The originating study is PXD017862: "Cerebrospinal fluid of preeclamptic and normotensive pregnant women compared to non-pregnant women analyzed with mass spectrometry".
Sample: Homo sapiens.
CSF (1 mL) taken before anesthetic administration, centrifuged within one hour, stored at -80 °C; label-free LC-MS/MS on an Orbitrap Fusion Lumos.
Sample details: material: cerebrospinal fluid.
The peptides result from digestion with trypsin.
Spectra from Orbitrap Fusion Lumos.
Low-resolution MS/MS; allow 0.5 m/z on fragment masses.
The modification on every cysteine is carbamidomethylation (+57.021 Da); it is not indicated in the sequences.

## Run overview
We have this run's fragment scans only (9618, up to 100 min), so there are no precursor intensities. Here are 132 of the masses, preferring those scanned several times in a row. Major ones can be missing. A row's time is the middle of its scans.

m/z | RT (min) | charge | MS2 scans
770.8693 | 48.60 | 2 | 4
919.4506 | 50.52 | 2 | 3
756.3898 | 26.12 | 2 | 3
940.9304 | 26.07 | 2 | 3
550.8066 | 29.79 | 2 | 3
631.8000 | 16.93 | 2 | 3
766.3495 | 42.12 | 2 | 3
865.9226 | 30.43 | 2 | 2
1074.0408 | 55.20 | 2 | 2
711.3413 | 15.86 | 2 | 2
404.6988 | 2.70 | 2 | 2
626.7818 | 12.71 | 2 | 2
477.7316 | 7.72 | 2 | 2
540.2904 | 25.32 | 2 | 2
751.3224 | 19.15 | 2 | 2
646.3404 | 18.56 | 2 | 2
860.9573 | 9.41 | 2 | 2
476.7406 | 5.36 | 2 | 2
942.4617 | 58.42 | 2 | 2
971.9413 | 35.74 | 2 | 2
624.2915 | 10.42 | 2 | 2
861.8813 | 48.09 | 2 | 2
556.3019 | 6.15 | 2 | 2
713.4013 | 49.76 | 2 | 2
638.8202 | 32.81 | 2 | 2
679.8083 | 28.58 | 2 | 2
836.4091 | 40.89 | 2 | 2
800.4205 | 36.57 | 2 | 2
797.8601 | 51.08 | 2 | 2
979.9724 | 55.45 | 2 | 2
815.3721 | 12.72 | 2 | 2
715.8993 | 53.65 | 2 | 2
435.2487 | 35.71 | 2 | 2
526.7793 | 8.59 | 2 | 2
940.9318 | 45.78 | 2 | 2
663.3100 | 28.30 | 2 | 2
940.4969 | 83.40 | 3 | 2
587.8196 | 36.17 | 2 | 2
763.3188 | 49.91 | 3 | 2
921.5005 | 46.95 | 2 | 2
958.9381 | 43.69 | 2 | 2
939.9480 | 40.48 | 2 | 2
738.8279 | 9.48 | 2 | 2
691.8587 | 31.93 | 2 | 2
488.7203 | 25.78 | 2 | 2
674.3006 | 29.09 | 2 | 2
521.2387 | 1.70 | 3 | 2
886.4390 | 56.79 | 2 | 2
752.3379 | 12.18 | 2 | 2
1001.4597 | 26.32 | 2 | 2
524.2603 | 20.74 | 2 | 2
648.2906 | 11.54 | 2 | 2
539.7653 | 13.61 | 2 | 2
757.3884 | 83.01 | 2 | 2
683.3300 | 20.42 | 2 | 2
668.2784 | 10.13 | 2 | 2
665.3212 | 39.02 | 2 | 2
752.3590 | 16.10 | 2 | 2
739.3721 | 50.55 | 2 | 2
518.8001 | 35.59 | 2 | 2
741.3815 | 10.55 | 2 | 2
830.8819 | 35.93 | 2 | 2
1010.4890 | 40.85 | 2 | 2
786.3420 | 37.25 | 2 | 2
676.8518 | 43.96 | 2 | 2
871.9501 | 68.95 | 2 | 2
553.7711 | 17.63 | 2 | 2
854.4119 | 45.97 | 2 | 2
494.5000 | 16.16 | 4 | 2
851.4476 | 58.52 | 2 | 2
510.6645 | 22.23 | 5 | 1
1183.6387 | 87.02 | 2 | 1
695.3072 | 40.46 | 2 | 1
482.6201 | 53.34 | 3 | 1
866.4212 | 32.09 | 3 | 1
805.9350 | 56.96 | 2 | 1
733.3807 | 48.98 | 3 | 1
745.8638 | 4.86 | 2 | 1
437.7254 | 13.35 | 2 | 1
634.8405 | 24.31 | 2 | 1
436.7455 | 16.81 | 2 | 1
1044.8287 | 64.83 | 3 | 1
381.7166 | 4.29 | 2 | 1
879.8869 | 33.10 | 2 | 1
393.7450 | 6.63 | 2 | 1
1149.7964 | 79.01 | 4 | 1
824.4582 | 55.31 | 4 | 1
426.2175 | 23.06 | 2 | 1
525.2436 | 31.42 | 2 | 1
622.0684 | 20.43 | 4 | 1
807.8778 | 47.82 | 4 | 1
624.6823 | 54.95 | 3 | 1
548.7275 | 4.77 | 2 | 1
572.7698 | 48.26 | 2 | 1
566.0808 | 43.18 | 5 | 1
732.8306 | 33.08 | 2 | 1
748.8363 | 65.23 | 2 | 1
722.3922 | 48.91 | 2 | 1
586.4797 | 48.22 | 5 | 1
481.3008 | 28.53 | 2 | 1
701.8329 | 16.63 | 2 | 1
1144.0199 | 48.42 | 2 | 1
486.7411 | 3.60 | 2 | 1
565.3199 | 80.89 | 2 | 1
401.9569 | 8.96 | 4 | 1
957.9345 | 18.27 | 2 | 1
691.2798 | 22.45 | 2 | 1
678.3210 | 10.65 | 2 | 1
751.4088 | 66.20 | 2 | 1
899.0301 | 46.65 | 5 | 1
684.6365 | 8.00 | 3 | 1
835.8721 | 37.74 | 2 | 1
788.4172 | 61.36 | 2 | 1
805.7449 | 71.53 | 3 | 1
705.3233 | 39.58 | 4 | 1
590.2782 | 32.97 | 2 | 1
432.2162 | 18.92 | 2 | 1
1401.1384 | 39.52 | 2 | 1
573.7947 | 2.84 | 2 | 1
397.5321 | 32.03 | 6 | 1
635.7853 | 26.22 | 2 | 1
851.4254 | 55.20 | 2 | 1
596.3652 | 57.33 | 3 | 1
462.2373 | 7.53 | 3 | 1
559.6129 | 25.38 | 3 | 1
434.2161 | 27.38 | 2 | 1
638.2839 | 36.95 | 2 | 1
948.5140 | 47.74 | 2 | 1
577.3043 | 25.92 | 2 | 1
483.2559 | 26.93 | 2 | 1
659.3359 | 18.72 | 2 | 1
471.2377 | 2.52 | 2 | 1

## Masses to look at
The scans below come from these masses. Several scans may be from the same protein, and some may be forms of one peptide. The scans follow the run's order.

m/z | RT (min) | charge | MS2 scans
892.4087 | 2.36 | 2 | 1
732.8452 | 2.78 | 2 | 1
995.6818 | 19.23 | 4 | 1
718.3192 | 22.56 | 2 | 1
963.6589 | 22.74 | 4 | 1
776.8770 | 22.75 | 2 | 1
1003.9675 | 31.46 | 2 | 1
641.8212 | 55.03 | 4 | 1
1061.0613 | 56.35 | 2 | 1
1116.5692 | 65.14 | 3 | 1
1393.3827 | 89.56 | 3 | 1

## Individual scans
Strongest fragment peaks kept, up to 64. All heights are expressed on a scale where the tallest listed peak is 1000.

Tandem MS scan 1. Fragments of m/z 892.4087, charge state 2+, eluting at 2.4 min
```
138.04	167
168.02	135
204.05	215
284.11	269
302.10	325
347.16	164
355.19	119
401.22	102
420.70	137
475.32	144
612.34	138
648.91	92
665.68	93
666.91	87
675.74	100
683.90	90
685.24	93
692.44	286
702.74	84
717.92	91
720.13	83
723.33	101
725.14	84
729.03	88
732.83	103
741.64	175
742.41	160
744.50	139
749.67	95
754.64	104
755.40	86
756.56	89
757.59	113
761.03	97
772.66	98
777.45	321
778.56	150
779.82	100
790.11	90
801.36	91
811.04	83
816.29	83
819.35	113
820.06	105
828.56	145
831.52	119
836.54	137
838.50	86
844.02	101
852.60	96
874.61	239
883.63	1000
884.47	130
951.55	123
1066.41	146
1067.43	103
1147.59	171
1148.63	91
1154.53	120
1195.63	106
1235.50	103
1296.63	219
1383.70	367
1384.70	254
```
Candidate sequences: {"ETAVSTEDDSHHKAEK": "99%"}
From: SPARC-like protein 1 (SPARCL1, Q14515)
Peak assignments: y3 +AEK (347.16); y4 +K (475.32); y5 +H (612.34); y7 +SH (836.54); y8 +D (951.55); y9 +D (1066.41); y10 +E (1195.63); y11 +T (1296.63); y11^2 (648.91); y12 +S (1383.70); y12^2 (692.44); y14^2 +AV (777.45); b3 +ETA (302.10); b4 +V (401.22); b3-18 (284.11); b11-18 (1154.53); p-18^2 (883.63); y9 isotope (1067.43); y12 isotope (1384.70)

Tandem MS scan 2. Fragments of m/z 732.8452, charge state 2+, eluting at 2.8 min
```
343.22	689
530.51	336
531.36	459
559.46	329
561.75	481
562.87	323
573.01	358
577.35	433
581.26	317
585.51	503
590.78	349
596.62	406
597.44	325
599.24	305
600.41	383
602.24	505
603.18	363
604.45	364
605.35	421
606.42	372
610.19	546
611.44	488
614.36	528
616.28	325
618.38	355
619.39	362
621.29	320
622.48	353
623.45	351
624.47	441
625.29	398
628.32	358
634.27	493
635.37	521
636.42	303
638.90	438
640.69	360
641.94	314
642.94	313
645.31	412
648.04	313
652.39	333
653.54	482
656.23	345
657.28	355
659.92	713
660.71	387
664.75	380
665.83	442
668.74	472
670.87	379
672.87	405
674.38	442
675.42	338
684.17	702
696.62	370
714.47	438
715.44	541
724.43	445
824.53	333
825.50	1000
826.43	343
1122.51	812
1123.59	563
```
Candidate sequences: {"KCQCHGHVDPVK": "85%", "KCQCHHGVDPVK": "5%"}
The order of two neighbouring residues is in doubt.
From: Multiple epidermal growth factor-like domains protein 9 (MEGF9, Q9H1U4)
Peak assignments (top candidate): y3 +PVK (343.22); b4 (577.35); b5 +H (714.47); b9 (1122.51); b9 isotope (1123.59)

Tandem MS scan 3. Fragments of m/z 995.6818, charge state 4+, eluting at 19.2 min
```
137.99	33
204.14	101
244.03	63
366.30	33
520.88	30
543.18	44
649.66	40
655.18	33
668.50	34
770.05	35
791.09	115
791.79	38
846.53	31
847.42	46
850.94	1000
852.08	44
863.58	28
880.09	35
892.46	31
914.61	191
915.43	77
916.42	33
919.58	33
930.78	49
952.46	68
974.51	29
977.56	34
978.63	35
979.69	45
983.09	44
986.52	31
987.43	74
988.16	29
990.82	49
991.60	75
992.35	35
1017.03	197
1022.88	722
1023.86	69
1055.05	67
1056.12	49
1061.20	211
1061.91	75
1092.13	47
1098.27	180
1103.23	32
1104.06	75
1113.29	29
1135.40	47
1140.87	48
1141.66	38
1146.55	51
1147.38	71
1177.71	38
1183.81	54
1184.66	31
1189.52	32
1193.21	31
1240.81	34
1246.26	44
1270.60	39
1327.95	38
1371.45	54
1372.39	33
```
Candidate sequences: {"DQGNQEQDPNISNGEEEEEKEPGEVGTHNDNQERK": "99%"}
From: SPARC-like protein 1 (SPARCL1, Q14515)
Peak assignments: y14^2 (791.09); y19^2 (1113.29); y22^2 +GEE (1270.60); y24^3 +SN (914.61); y27^3 +PNI (1022.88); y28^3 +D (1061.20); b2 +DQ (244.03); b5 +GNQ (543.18); b6-17 (655.18)

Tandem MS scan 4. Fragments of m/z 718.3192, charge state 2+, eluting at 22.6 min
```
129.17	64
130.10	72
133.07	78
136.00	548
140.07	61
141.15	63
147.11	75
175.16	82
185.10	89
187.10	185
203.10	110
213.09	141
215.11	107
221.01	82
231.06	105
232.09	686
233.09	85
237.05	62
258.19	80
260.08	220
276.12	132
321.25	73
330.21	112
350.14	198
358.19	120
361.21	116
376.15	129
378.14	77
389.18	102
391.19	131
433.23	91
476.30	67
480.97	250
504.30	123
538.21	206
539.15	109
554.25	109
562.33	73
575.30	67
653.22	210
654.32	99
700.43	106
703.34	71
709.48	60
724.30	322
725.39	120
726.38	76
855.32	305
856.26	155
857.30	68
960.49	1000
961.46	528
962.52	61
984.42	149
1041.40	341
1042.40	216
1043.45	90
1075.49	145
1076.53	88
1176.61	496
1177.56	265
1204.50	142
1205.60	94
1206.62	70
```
Candidate sequences: {"CVTDPCQADTIR": "99%"}
From: Protein kinase C-binding protein NELL2 (NELL2, Q99435)
Peak assignments: y1 +R (175.16); y3 +TI (389.18); y4 +D (504.30); y5 +A (575.30); y6 +Q (703.34); y8 +PC (960.49); y8^2 (480.97); y9 +D (1075.49); y9^2 (538.21); y10 +T (1176.61); b2 +CV (260.08); b3 +T (361.21); b4 +D (476.30); a1 (133.07); a2 (232.09); p-18^2 (709.48); y8 isotope (961.46); y9 isotope (1076.53); y10 isotope (1177.56)

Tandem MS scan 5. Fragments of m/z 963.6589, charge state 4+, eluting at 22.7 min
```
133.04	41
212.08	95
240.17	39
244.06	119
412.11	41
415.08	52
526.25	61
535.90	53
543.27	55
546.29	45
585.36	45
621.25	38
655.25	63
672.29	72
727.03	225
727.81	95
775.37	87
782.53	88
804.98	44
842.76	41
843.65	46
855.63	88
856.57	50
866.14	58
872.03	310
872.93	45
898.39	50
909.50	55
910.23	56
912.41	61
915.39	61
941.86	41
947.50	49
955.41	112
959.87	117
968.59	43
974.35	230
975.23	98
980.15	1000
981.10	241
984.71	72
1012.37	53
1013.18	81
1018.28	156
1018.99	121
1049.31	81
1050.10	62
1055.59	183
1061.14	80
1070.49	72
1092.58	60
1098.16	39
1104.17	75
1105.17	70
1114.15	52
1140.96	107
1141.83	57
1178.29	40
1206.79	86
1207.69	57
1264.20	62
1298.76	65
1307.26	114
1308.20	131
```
Compared with scan 3, this peptide measures about 128.09 Da lighter. The peaks in common include scan 3's b2 and b5. Shifted by that mass, divided by the ion's charge: scan 3's y14^2 to 727.03 (y13^2 here), y19^2 to 1049.31 (y18^2 here), y22^2 to 1206.79 (y21^2 here), y24^3 to 872.03 (y23^3 here), y27^3 to 980.15 (y26^3 here).
Candidate sequences: {"DQGNQEQDPNISNGEEEEEKEPGEVGTHNDNQER": "99%"}
From: SPARC-like protein 1 (SPARCL1, Q14515)
Peak assignments: y4 (546.29); y6 +ND (775.37); y7 +H (912.41); y8 +T (1013.18); y9 +G (1070.49); y9^2 (535.90); y10^2 +V (585.36); y13^2 +PGE (727.03); y15^2 +KE (855.63); y17^2 +EE (984.71); y18^2 +E (1049.31); y21^2 +GEE (1206.79); y23^2 +SN (1307.26); y23^3 (872.03); y26^3 +PNI (980.15); y27^3 +D (1018.28); b2 +DQ (244.06); b5 +GNQ (543.27); b6 +E (672.29); b8 +QD (915.39); b9 +P (1012.37); b5-17 (526.25); b6-17 (655.25); b8-17 (898.39)

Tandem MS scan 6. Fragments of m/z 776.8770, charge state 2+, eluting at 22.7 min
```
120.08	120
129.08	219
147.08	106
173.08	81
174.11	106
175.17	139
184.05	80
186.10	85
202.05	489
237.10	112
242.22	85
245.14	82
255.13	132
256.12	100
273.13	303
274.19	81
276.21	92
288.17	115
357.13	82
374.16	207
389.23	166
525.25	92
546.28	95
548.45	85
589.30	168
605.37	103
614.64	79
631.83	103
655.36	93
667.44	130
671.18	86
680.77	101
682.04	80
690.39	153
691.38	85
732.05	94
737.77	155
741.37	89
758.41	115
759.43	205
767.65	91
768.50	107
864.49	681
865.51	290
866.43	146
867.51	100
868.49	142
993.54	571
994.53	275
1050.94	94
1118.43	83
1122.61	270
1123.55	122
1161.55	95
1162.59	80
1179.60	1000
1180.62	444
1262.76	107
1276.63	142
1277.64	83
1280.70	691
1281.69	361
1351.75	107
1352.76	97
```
Candidate sequences: {"NSATGEESSTSLTIR": "99%"}
From: Pregnancy-specific beta-1-glycoprotein 11 (PSG11, Q9UQ72)
Peak assignments: y1 +R (175.17); y2 +I (288.17); y3 +T (389.23); y5 +SL (589.30); y6 +T (690.39); y8 +SS (864.49); y9 +E (993.54); y10 +E (1122.61); y11 +G (1179.60); y12 +T (1280.70); y13 +A (1351.75); b2 +NS (202.05); b3 +A (273.13); b4 +T (374.16); y11-18 (1161.55); b2-18 (184.05); b3-18 (255.13); b4-17 (357.13); b7-18 (671.18); a2 (174.11); a3 (245.14); y6 isotope (691.38); y8 isotope (865.51); y9 isotope (994.53); y10 isotope (1123.55); y11 isotope (1180.62); y12 isotope (1281.69); y13 isotope (1352.76)

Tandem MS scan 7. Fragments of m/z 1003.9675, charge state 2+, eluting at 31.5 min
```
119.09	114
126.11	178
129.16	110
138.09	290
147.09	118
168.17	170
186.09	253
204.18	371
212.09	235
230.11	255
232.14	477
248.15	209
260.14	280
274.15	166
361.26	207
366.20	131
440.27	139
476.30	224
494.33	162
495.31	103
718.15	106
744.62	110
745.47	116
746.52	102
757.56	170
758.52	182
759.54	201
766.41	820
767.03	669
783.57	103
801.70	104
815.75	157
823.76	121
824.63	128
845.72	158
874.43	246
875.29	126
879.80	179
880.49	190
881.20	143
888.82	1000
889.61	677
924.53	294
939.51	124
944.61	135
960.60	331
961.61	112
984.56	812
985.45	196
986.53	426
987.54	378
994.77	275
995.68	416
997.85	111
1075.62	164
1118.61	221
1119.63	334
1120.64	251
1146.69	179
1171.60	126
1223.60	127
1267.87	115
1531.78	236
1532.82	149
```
Against scan 4, this peptide measures about 571.30 Da heavier. Recurring here: that scan's b2. Shifted by that mass: scan 4's y3 to 960.60 (y8 here), y4 to 1075.62 (y9 here), y5 to 1146.69 (y10 here), y8 to 1531.78 (y13 here).
Candidate sequences: {"CVTDPCQADTIRNDITK": "99%"}
From: Protein kinase C-binding protein NELL2 (NELL2, Q99435)
Peak assignments: y1 +K (147.09); y2 +T (248.15); y8 (960.60); y9 +D (1075.62); y10 +A (1146.69); y12^2 +CQ (718.15); y13 +P (1531.78); y15^2 +TD (874.43); b2 +CV (260.14); b15^2 (880.49); y1-18 (129.16); a2 (232.14); y3 or b3 (361.26); y4 or b4 (476.30); y13-18^2 or b13-18^2 (757.56); y13^2 or b13^2 (766.41); y8 isotope (961.61); y13 isotope (1532.82)

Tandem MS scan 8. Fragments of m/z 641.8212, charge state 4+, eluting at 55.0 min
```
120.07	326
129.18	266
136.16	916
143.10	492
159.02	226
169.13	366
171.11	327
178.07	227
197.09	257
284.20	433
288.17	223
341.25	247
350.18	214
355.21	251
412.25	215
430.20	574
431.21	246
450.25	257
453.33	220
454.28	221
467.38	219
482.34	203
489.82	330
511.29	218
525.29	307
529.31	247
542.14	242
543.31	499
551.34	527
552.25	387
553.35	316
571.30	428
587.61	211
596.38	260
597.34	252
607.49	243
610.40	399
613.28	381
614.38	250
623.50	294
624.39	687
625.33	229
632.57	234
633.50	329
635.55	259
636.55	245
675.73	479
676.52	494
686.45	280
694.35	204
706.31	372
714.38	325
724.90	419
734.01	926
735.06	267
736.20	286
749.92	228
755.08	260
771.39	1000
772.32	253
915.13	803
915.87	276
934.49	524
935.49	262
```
Candidate sequences: {"GLLFPVCTPLPVEGELCHDPASR": "90%"}
From: Dickkopf-related protein 3 (DKK3, Q9UBP4)
Peak assignments: y4 (430.20); y10^2 (571.30); y13^2 +PVE (734.01); y13^3 (489.82); b2 +GL (171.11); b3 +L (284.20); y4-18 (412.25); a2 (143.10); immonium F (120.07)

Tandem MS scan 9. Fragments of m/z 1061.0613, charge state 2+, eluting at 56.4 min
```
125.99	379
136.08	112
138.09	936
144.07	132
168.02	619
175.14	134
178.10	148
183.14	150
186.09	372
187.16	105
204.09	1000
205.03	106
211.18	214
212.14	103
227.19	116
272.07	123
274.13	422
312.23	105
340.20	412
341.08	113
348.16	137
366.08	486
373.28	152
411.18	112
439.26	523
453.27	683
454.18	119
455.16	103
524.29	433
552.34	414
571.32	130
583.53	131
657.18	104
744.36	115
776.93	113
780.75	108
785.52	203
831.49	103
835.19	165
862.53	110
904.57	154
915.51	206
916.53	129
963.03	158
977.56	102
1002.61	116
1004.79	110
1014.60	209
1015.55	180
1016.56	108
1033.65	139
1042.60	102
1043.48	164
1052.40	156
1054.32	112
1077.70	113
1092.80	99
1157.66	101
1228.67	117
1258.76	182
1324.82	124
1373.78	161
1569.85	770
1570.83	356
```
Candidate sequences: {"IPLEVPVDEDVGANGLQTVR": "98%"}
From: Protocadherin-8 (PCDH8, O95206)
Peak assignments: y1 +R (175.14); y2 +V (274.13); y9 (915.51); y10 +V (1014.60); y12 +ED (1258.76); y13 +D (1373.78); y15 +PV (1569.85); y15^2 (785.52); y16^2 +V (835.19); y19^2 +PLE (1004.79); b2 +IP (211.18); b4 +LE (453.27); b5 +V (552.34); a2 (183.14); a5 (524.29); p-18^2 (1052.40); b4 isotope (454.18); y9 isotope (916.53); y15 isotope (1570.83)

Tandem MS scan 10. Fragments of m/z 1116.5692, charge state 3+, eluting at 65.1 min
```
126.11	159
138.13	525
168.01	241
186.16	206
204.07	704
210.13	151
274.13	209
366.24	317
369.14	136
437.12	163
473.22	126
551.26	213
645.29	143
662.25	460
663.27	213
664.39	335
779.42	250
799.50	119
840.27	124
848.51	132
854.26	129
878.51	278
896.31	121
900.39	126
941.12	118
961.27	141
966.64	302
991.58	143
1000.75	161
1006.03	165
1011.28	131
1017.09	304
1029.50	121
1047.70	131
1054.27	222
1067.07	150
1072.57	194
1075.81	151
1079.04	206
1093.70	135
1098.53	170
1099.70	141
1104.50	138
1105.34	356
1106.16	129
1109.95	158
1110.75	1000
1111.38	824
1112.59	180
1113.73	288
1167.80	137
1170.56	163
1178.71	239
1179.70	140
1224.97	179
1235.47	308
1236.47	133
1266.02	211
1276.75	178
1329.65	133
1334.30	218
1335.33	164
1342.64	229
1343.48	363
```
Candidate sequences: no reliable match

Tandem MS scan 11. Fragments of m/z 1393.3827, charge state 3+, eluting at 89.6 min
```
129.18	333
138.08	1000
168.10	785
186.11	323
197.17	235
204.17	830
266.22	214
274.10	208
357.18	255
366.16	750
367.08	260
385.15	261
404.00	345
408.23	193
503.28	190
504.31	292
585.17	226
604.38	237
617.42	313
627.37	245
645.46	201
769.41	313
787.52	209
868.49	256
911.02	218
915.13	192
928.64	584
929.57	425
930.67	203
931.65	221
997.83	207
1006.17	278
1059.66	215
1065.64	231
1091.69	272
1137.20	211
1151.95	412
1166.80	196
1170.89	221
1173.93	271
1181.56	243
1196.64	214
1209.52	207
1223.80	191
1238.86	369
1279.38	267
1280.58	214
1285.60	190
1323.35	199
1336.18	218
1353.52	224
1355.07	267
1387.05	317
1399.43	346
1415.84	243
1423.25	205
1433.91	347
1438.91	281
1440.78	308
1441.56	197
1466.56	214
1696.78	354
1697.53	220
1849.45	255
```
Candidate sequences: {"AAPSVTLFPPSSEELQANKATLVCLISDFYPGAVTVAWK": "35%"}
From: Immunoglobulin lambda constant 2 (IGLC2, P0DOY2) (or a close relative), if the peptide is right
Peak assignments: y4 (503.28); y5 +T (604.38); y9 (928.64); y10 +Y (1091.69); y11 +F (1238.86); y13 +SD (1440.78); y31^2 (1696.78); b8 (787.52); y1-18 (129.18); y26-18^2 (1438.91); b5-18 (408.23); b8-18 (769.41); y9 isotope (929.57)

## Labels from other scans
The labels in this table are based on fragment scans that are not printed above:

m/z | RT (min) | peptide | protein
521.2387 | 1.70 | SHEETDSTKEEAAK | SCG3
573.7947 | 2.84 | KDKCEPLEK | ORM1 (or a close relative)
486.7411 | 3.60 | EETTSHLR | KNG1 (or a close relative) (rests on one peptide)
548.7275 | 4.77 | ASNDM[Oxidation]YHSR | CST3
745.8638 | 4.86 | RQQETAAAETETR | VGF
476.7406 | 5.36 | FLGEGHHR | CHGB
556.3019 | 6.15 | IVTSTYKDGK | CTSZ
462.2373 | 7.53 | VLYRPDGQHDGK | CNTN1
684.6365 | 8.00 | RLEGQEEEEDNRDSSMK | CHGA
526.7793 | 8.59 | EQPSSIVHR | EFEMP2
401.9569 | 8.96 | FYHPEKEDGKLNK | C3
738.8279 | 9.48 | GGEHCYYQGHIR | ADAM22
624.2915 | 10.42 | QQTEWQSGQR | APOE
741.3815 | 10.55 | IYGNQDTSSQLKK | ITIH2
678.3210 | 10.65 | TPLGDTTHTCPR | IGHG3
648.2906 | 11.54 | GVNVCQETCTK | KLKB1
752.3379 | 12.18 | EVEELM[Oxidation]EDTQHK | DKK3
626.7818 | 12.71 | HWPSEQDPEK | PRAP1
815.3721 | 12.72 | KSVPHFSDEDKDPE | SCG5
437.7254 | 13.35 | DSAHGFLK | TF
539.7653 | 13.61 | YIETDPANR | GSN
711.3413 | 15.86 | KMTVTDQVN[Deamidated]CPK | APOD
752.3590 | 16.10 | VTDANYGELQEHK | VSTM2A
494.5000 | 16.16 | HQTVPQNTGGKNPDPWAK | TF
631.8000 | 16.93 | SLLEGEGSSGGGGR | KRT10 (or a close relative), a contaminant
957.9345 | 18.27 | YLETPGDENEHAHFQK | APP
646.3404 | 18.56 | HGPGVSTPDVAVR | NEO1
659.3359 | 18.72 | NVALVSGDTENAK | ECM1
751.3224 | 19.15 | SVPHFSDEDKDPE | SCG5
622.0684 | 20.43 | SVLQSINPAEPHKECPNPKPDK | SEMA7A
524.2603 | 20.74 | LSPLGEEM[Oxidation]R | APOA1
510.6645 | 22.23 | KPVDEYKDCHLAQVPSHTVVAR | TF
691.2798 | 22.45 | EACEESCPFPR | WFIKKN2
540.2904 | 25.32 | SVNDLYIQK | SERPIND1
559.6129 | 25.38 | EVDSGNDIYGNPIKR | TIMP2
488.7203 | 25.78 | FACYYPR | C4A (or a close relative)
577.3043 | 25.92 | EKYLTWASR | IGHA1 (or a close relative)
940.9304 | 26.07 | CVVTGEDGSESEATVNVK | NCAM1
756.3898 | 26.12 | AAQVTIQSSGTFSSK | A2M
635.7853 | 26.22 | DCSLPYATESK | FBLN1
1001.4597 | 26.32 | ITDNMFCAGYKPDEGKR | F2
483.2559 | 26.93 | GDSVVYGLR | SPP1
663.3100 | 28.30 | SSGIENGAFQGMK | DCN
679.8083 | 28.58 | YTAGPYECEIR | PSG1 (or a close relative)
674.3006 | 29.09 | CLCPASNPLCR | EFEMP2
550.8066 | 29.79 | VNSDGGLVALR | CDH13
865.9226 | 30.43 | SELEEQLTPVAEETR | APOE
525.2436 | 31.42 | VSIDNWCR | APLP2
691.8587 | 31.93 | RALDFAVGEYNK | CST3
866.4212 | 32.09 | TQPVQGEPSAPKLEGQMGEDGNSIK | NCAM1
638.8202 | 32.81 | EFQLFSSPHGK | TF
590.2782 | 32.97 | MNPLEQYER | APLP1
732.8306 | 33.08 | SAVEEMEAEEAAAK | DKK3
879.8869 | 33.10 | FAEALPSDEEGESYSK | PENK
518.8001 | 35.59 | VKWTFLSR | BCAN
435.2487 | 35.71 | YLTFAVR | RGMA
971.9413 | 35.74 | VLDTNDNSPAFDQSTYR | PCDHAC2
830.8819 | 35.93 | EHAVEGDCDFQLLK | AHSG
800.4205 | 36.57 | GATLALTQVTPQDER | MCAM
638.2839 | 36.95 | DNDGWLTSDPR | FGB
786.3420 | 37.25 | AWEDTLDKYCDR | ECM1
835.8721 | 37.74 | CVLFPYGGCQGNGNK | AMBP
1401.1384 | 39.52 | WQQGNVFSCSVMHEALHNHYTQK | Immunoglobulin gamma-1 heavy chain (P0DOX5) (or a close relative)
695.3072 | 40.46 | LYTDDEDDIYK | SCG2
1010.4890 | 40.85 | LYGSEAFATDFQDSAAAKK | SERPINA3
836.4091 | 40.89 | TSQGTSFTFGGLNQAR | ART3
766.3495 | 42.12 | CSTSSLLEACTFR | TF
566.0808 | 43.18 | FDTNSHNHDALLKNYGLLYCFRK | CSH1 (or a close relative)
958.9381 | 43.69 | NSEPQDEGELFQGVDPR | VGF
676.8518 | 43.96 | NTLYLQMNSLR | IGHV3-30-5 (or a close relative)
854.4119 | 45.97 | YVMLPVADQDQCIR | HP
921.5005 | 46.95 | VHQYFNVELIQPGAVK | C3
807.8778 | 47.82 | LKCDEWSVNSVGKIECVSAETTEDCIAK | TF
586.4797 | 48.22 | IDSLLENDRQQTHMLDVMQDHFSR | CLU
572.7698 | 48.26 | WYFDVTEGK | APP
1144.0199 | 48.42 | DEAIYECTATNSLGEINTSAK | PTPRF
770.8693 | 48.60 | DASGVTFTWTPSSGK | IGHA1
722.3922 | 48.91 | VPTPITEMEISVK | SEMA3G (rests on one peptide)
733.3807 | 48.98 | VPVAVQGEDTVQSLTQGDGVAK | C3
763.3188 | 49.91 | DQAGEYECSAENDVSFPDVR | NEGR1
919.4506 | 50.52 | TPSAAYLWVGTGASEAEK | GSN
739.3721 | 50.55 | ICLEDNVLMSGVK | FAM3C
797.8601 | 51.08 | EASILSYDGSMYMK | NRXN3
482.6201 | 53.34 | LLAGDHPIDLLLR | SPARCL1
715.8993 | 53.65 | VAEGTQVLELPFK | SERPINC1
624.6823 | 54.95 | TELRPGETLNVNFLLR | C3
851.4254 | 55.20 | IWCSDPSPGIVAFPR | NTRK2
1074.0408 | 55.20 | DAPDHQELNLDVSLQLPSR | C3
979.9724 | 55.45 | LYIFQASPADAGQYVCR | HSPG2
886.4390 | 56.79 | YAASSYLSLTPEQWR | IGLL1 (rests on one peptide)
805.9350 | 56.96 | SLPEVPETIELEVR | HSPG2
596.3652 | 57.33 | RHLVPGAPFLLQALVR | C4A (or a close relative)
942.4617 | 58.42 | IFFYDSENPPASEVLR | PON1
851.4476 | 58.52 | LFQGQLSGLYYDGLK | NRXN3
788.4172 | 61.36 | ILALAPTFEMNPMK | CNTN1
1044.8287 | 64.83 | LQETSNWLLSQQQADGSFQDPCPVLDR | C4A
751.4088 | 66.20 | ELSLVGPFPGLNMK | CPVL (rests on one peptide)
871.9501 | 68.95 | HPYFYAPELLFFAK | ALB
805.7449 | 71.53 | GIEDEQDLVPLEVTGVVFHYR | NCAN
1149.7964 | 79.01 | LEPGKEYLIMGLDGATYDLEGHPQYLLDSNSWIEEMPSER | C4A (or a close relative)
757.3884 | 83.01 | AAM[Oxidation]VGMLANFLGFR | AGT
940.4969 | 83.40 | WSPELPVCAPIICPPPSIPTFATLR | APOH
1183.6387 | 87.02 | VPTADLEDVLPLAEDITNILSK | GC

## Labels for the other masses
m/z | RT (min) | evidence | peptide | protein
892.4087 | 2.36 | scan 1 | ETAVSTEDDSHHKAEK | SPARCL1
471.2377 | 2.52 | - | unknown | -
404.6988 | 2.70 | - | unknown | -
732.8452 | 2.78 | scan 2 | KCQCHGHVDPVK | MEGF9
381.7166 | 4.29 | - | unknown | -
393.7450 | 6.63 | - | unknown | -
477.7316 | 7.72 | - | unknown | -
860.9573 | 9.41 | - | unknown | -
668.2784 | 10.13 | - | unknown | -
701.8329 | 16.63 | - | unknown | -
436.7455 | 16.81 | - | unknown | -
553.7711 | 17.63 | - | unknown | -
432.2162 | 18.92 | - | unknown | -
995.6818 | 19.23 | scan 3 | DQGNQEQDPNISNGEEEEEKEPGEVGTHNDNQERK | SPARCL1
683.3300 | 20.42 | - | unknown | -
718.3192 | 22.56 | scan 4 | CVTDPCQADTIR | NELL2
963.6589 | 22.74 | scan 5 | DQGNQEQDPNISNGEEEEEKEPGEVGTHNDNQER | SPARCL1
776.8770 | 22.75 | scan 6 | NSATGEESSTSLTIR | PSG11
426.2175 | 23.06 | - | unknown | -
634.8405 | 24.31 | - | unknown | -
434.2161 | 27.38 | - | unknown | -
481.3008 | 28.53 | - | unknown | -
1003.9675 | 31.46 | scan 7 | CVTDPCQADTIRNDITK | NELL2
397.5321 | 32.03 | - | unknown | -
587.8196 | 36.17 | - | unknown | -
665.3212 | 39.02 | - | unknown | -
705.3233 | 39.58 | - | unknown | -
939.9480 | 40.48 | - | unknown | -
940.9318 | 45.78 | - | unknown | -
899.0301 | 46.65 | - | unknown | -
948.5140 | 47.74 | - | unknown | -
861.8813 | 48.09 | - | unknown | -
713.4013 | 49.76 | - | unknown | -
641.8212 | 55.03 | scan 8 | GLLFPVCTPLPVEGELCHDPASR | DKK3
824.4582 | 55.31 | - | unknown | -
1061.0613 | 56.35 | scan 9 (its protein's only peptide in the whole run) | IPLEVPVDEDVGANGLQTVR | PCDH8 (rests on one peptide)
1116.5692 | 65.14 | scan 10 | unknown | -
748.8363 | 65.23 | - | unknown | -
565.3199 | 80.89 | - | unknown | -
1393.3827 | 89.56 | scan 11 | AAPSVTLFPPSSEELQANKATLVCLISDFYPGAVTVAWK (only a guess) | IGLC2 (or a close relative), if the peptide is right

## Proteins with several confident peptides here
- Scans 1, 3 and 5: 3 peptides of SPARC-like protein 1 (SPARCL1, Q14515). These scans cover residues 55-70 and 187-221 of its 664 residues.
- Scans 4 and 7: 2 peptides of Protein kinase C-binding protein NELL2 (NELL2, Q99435). These scans cover residues 755-771 of its 816 residues.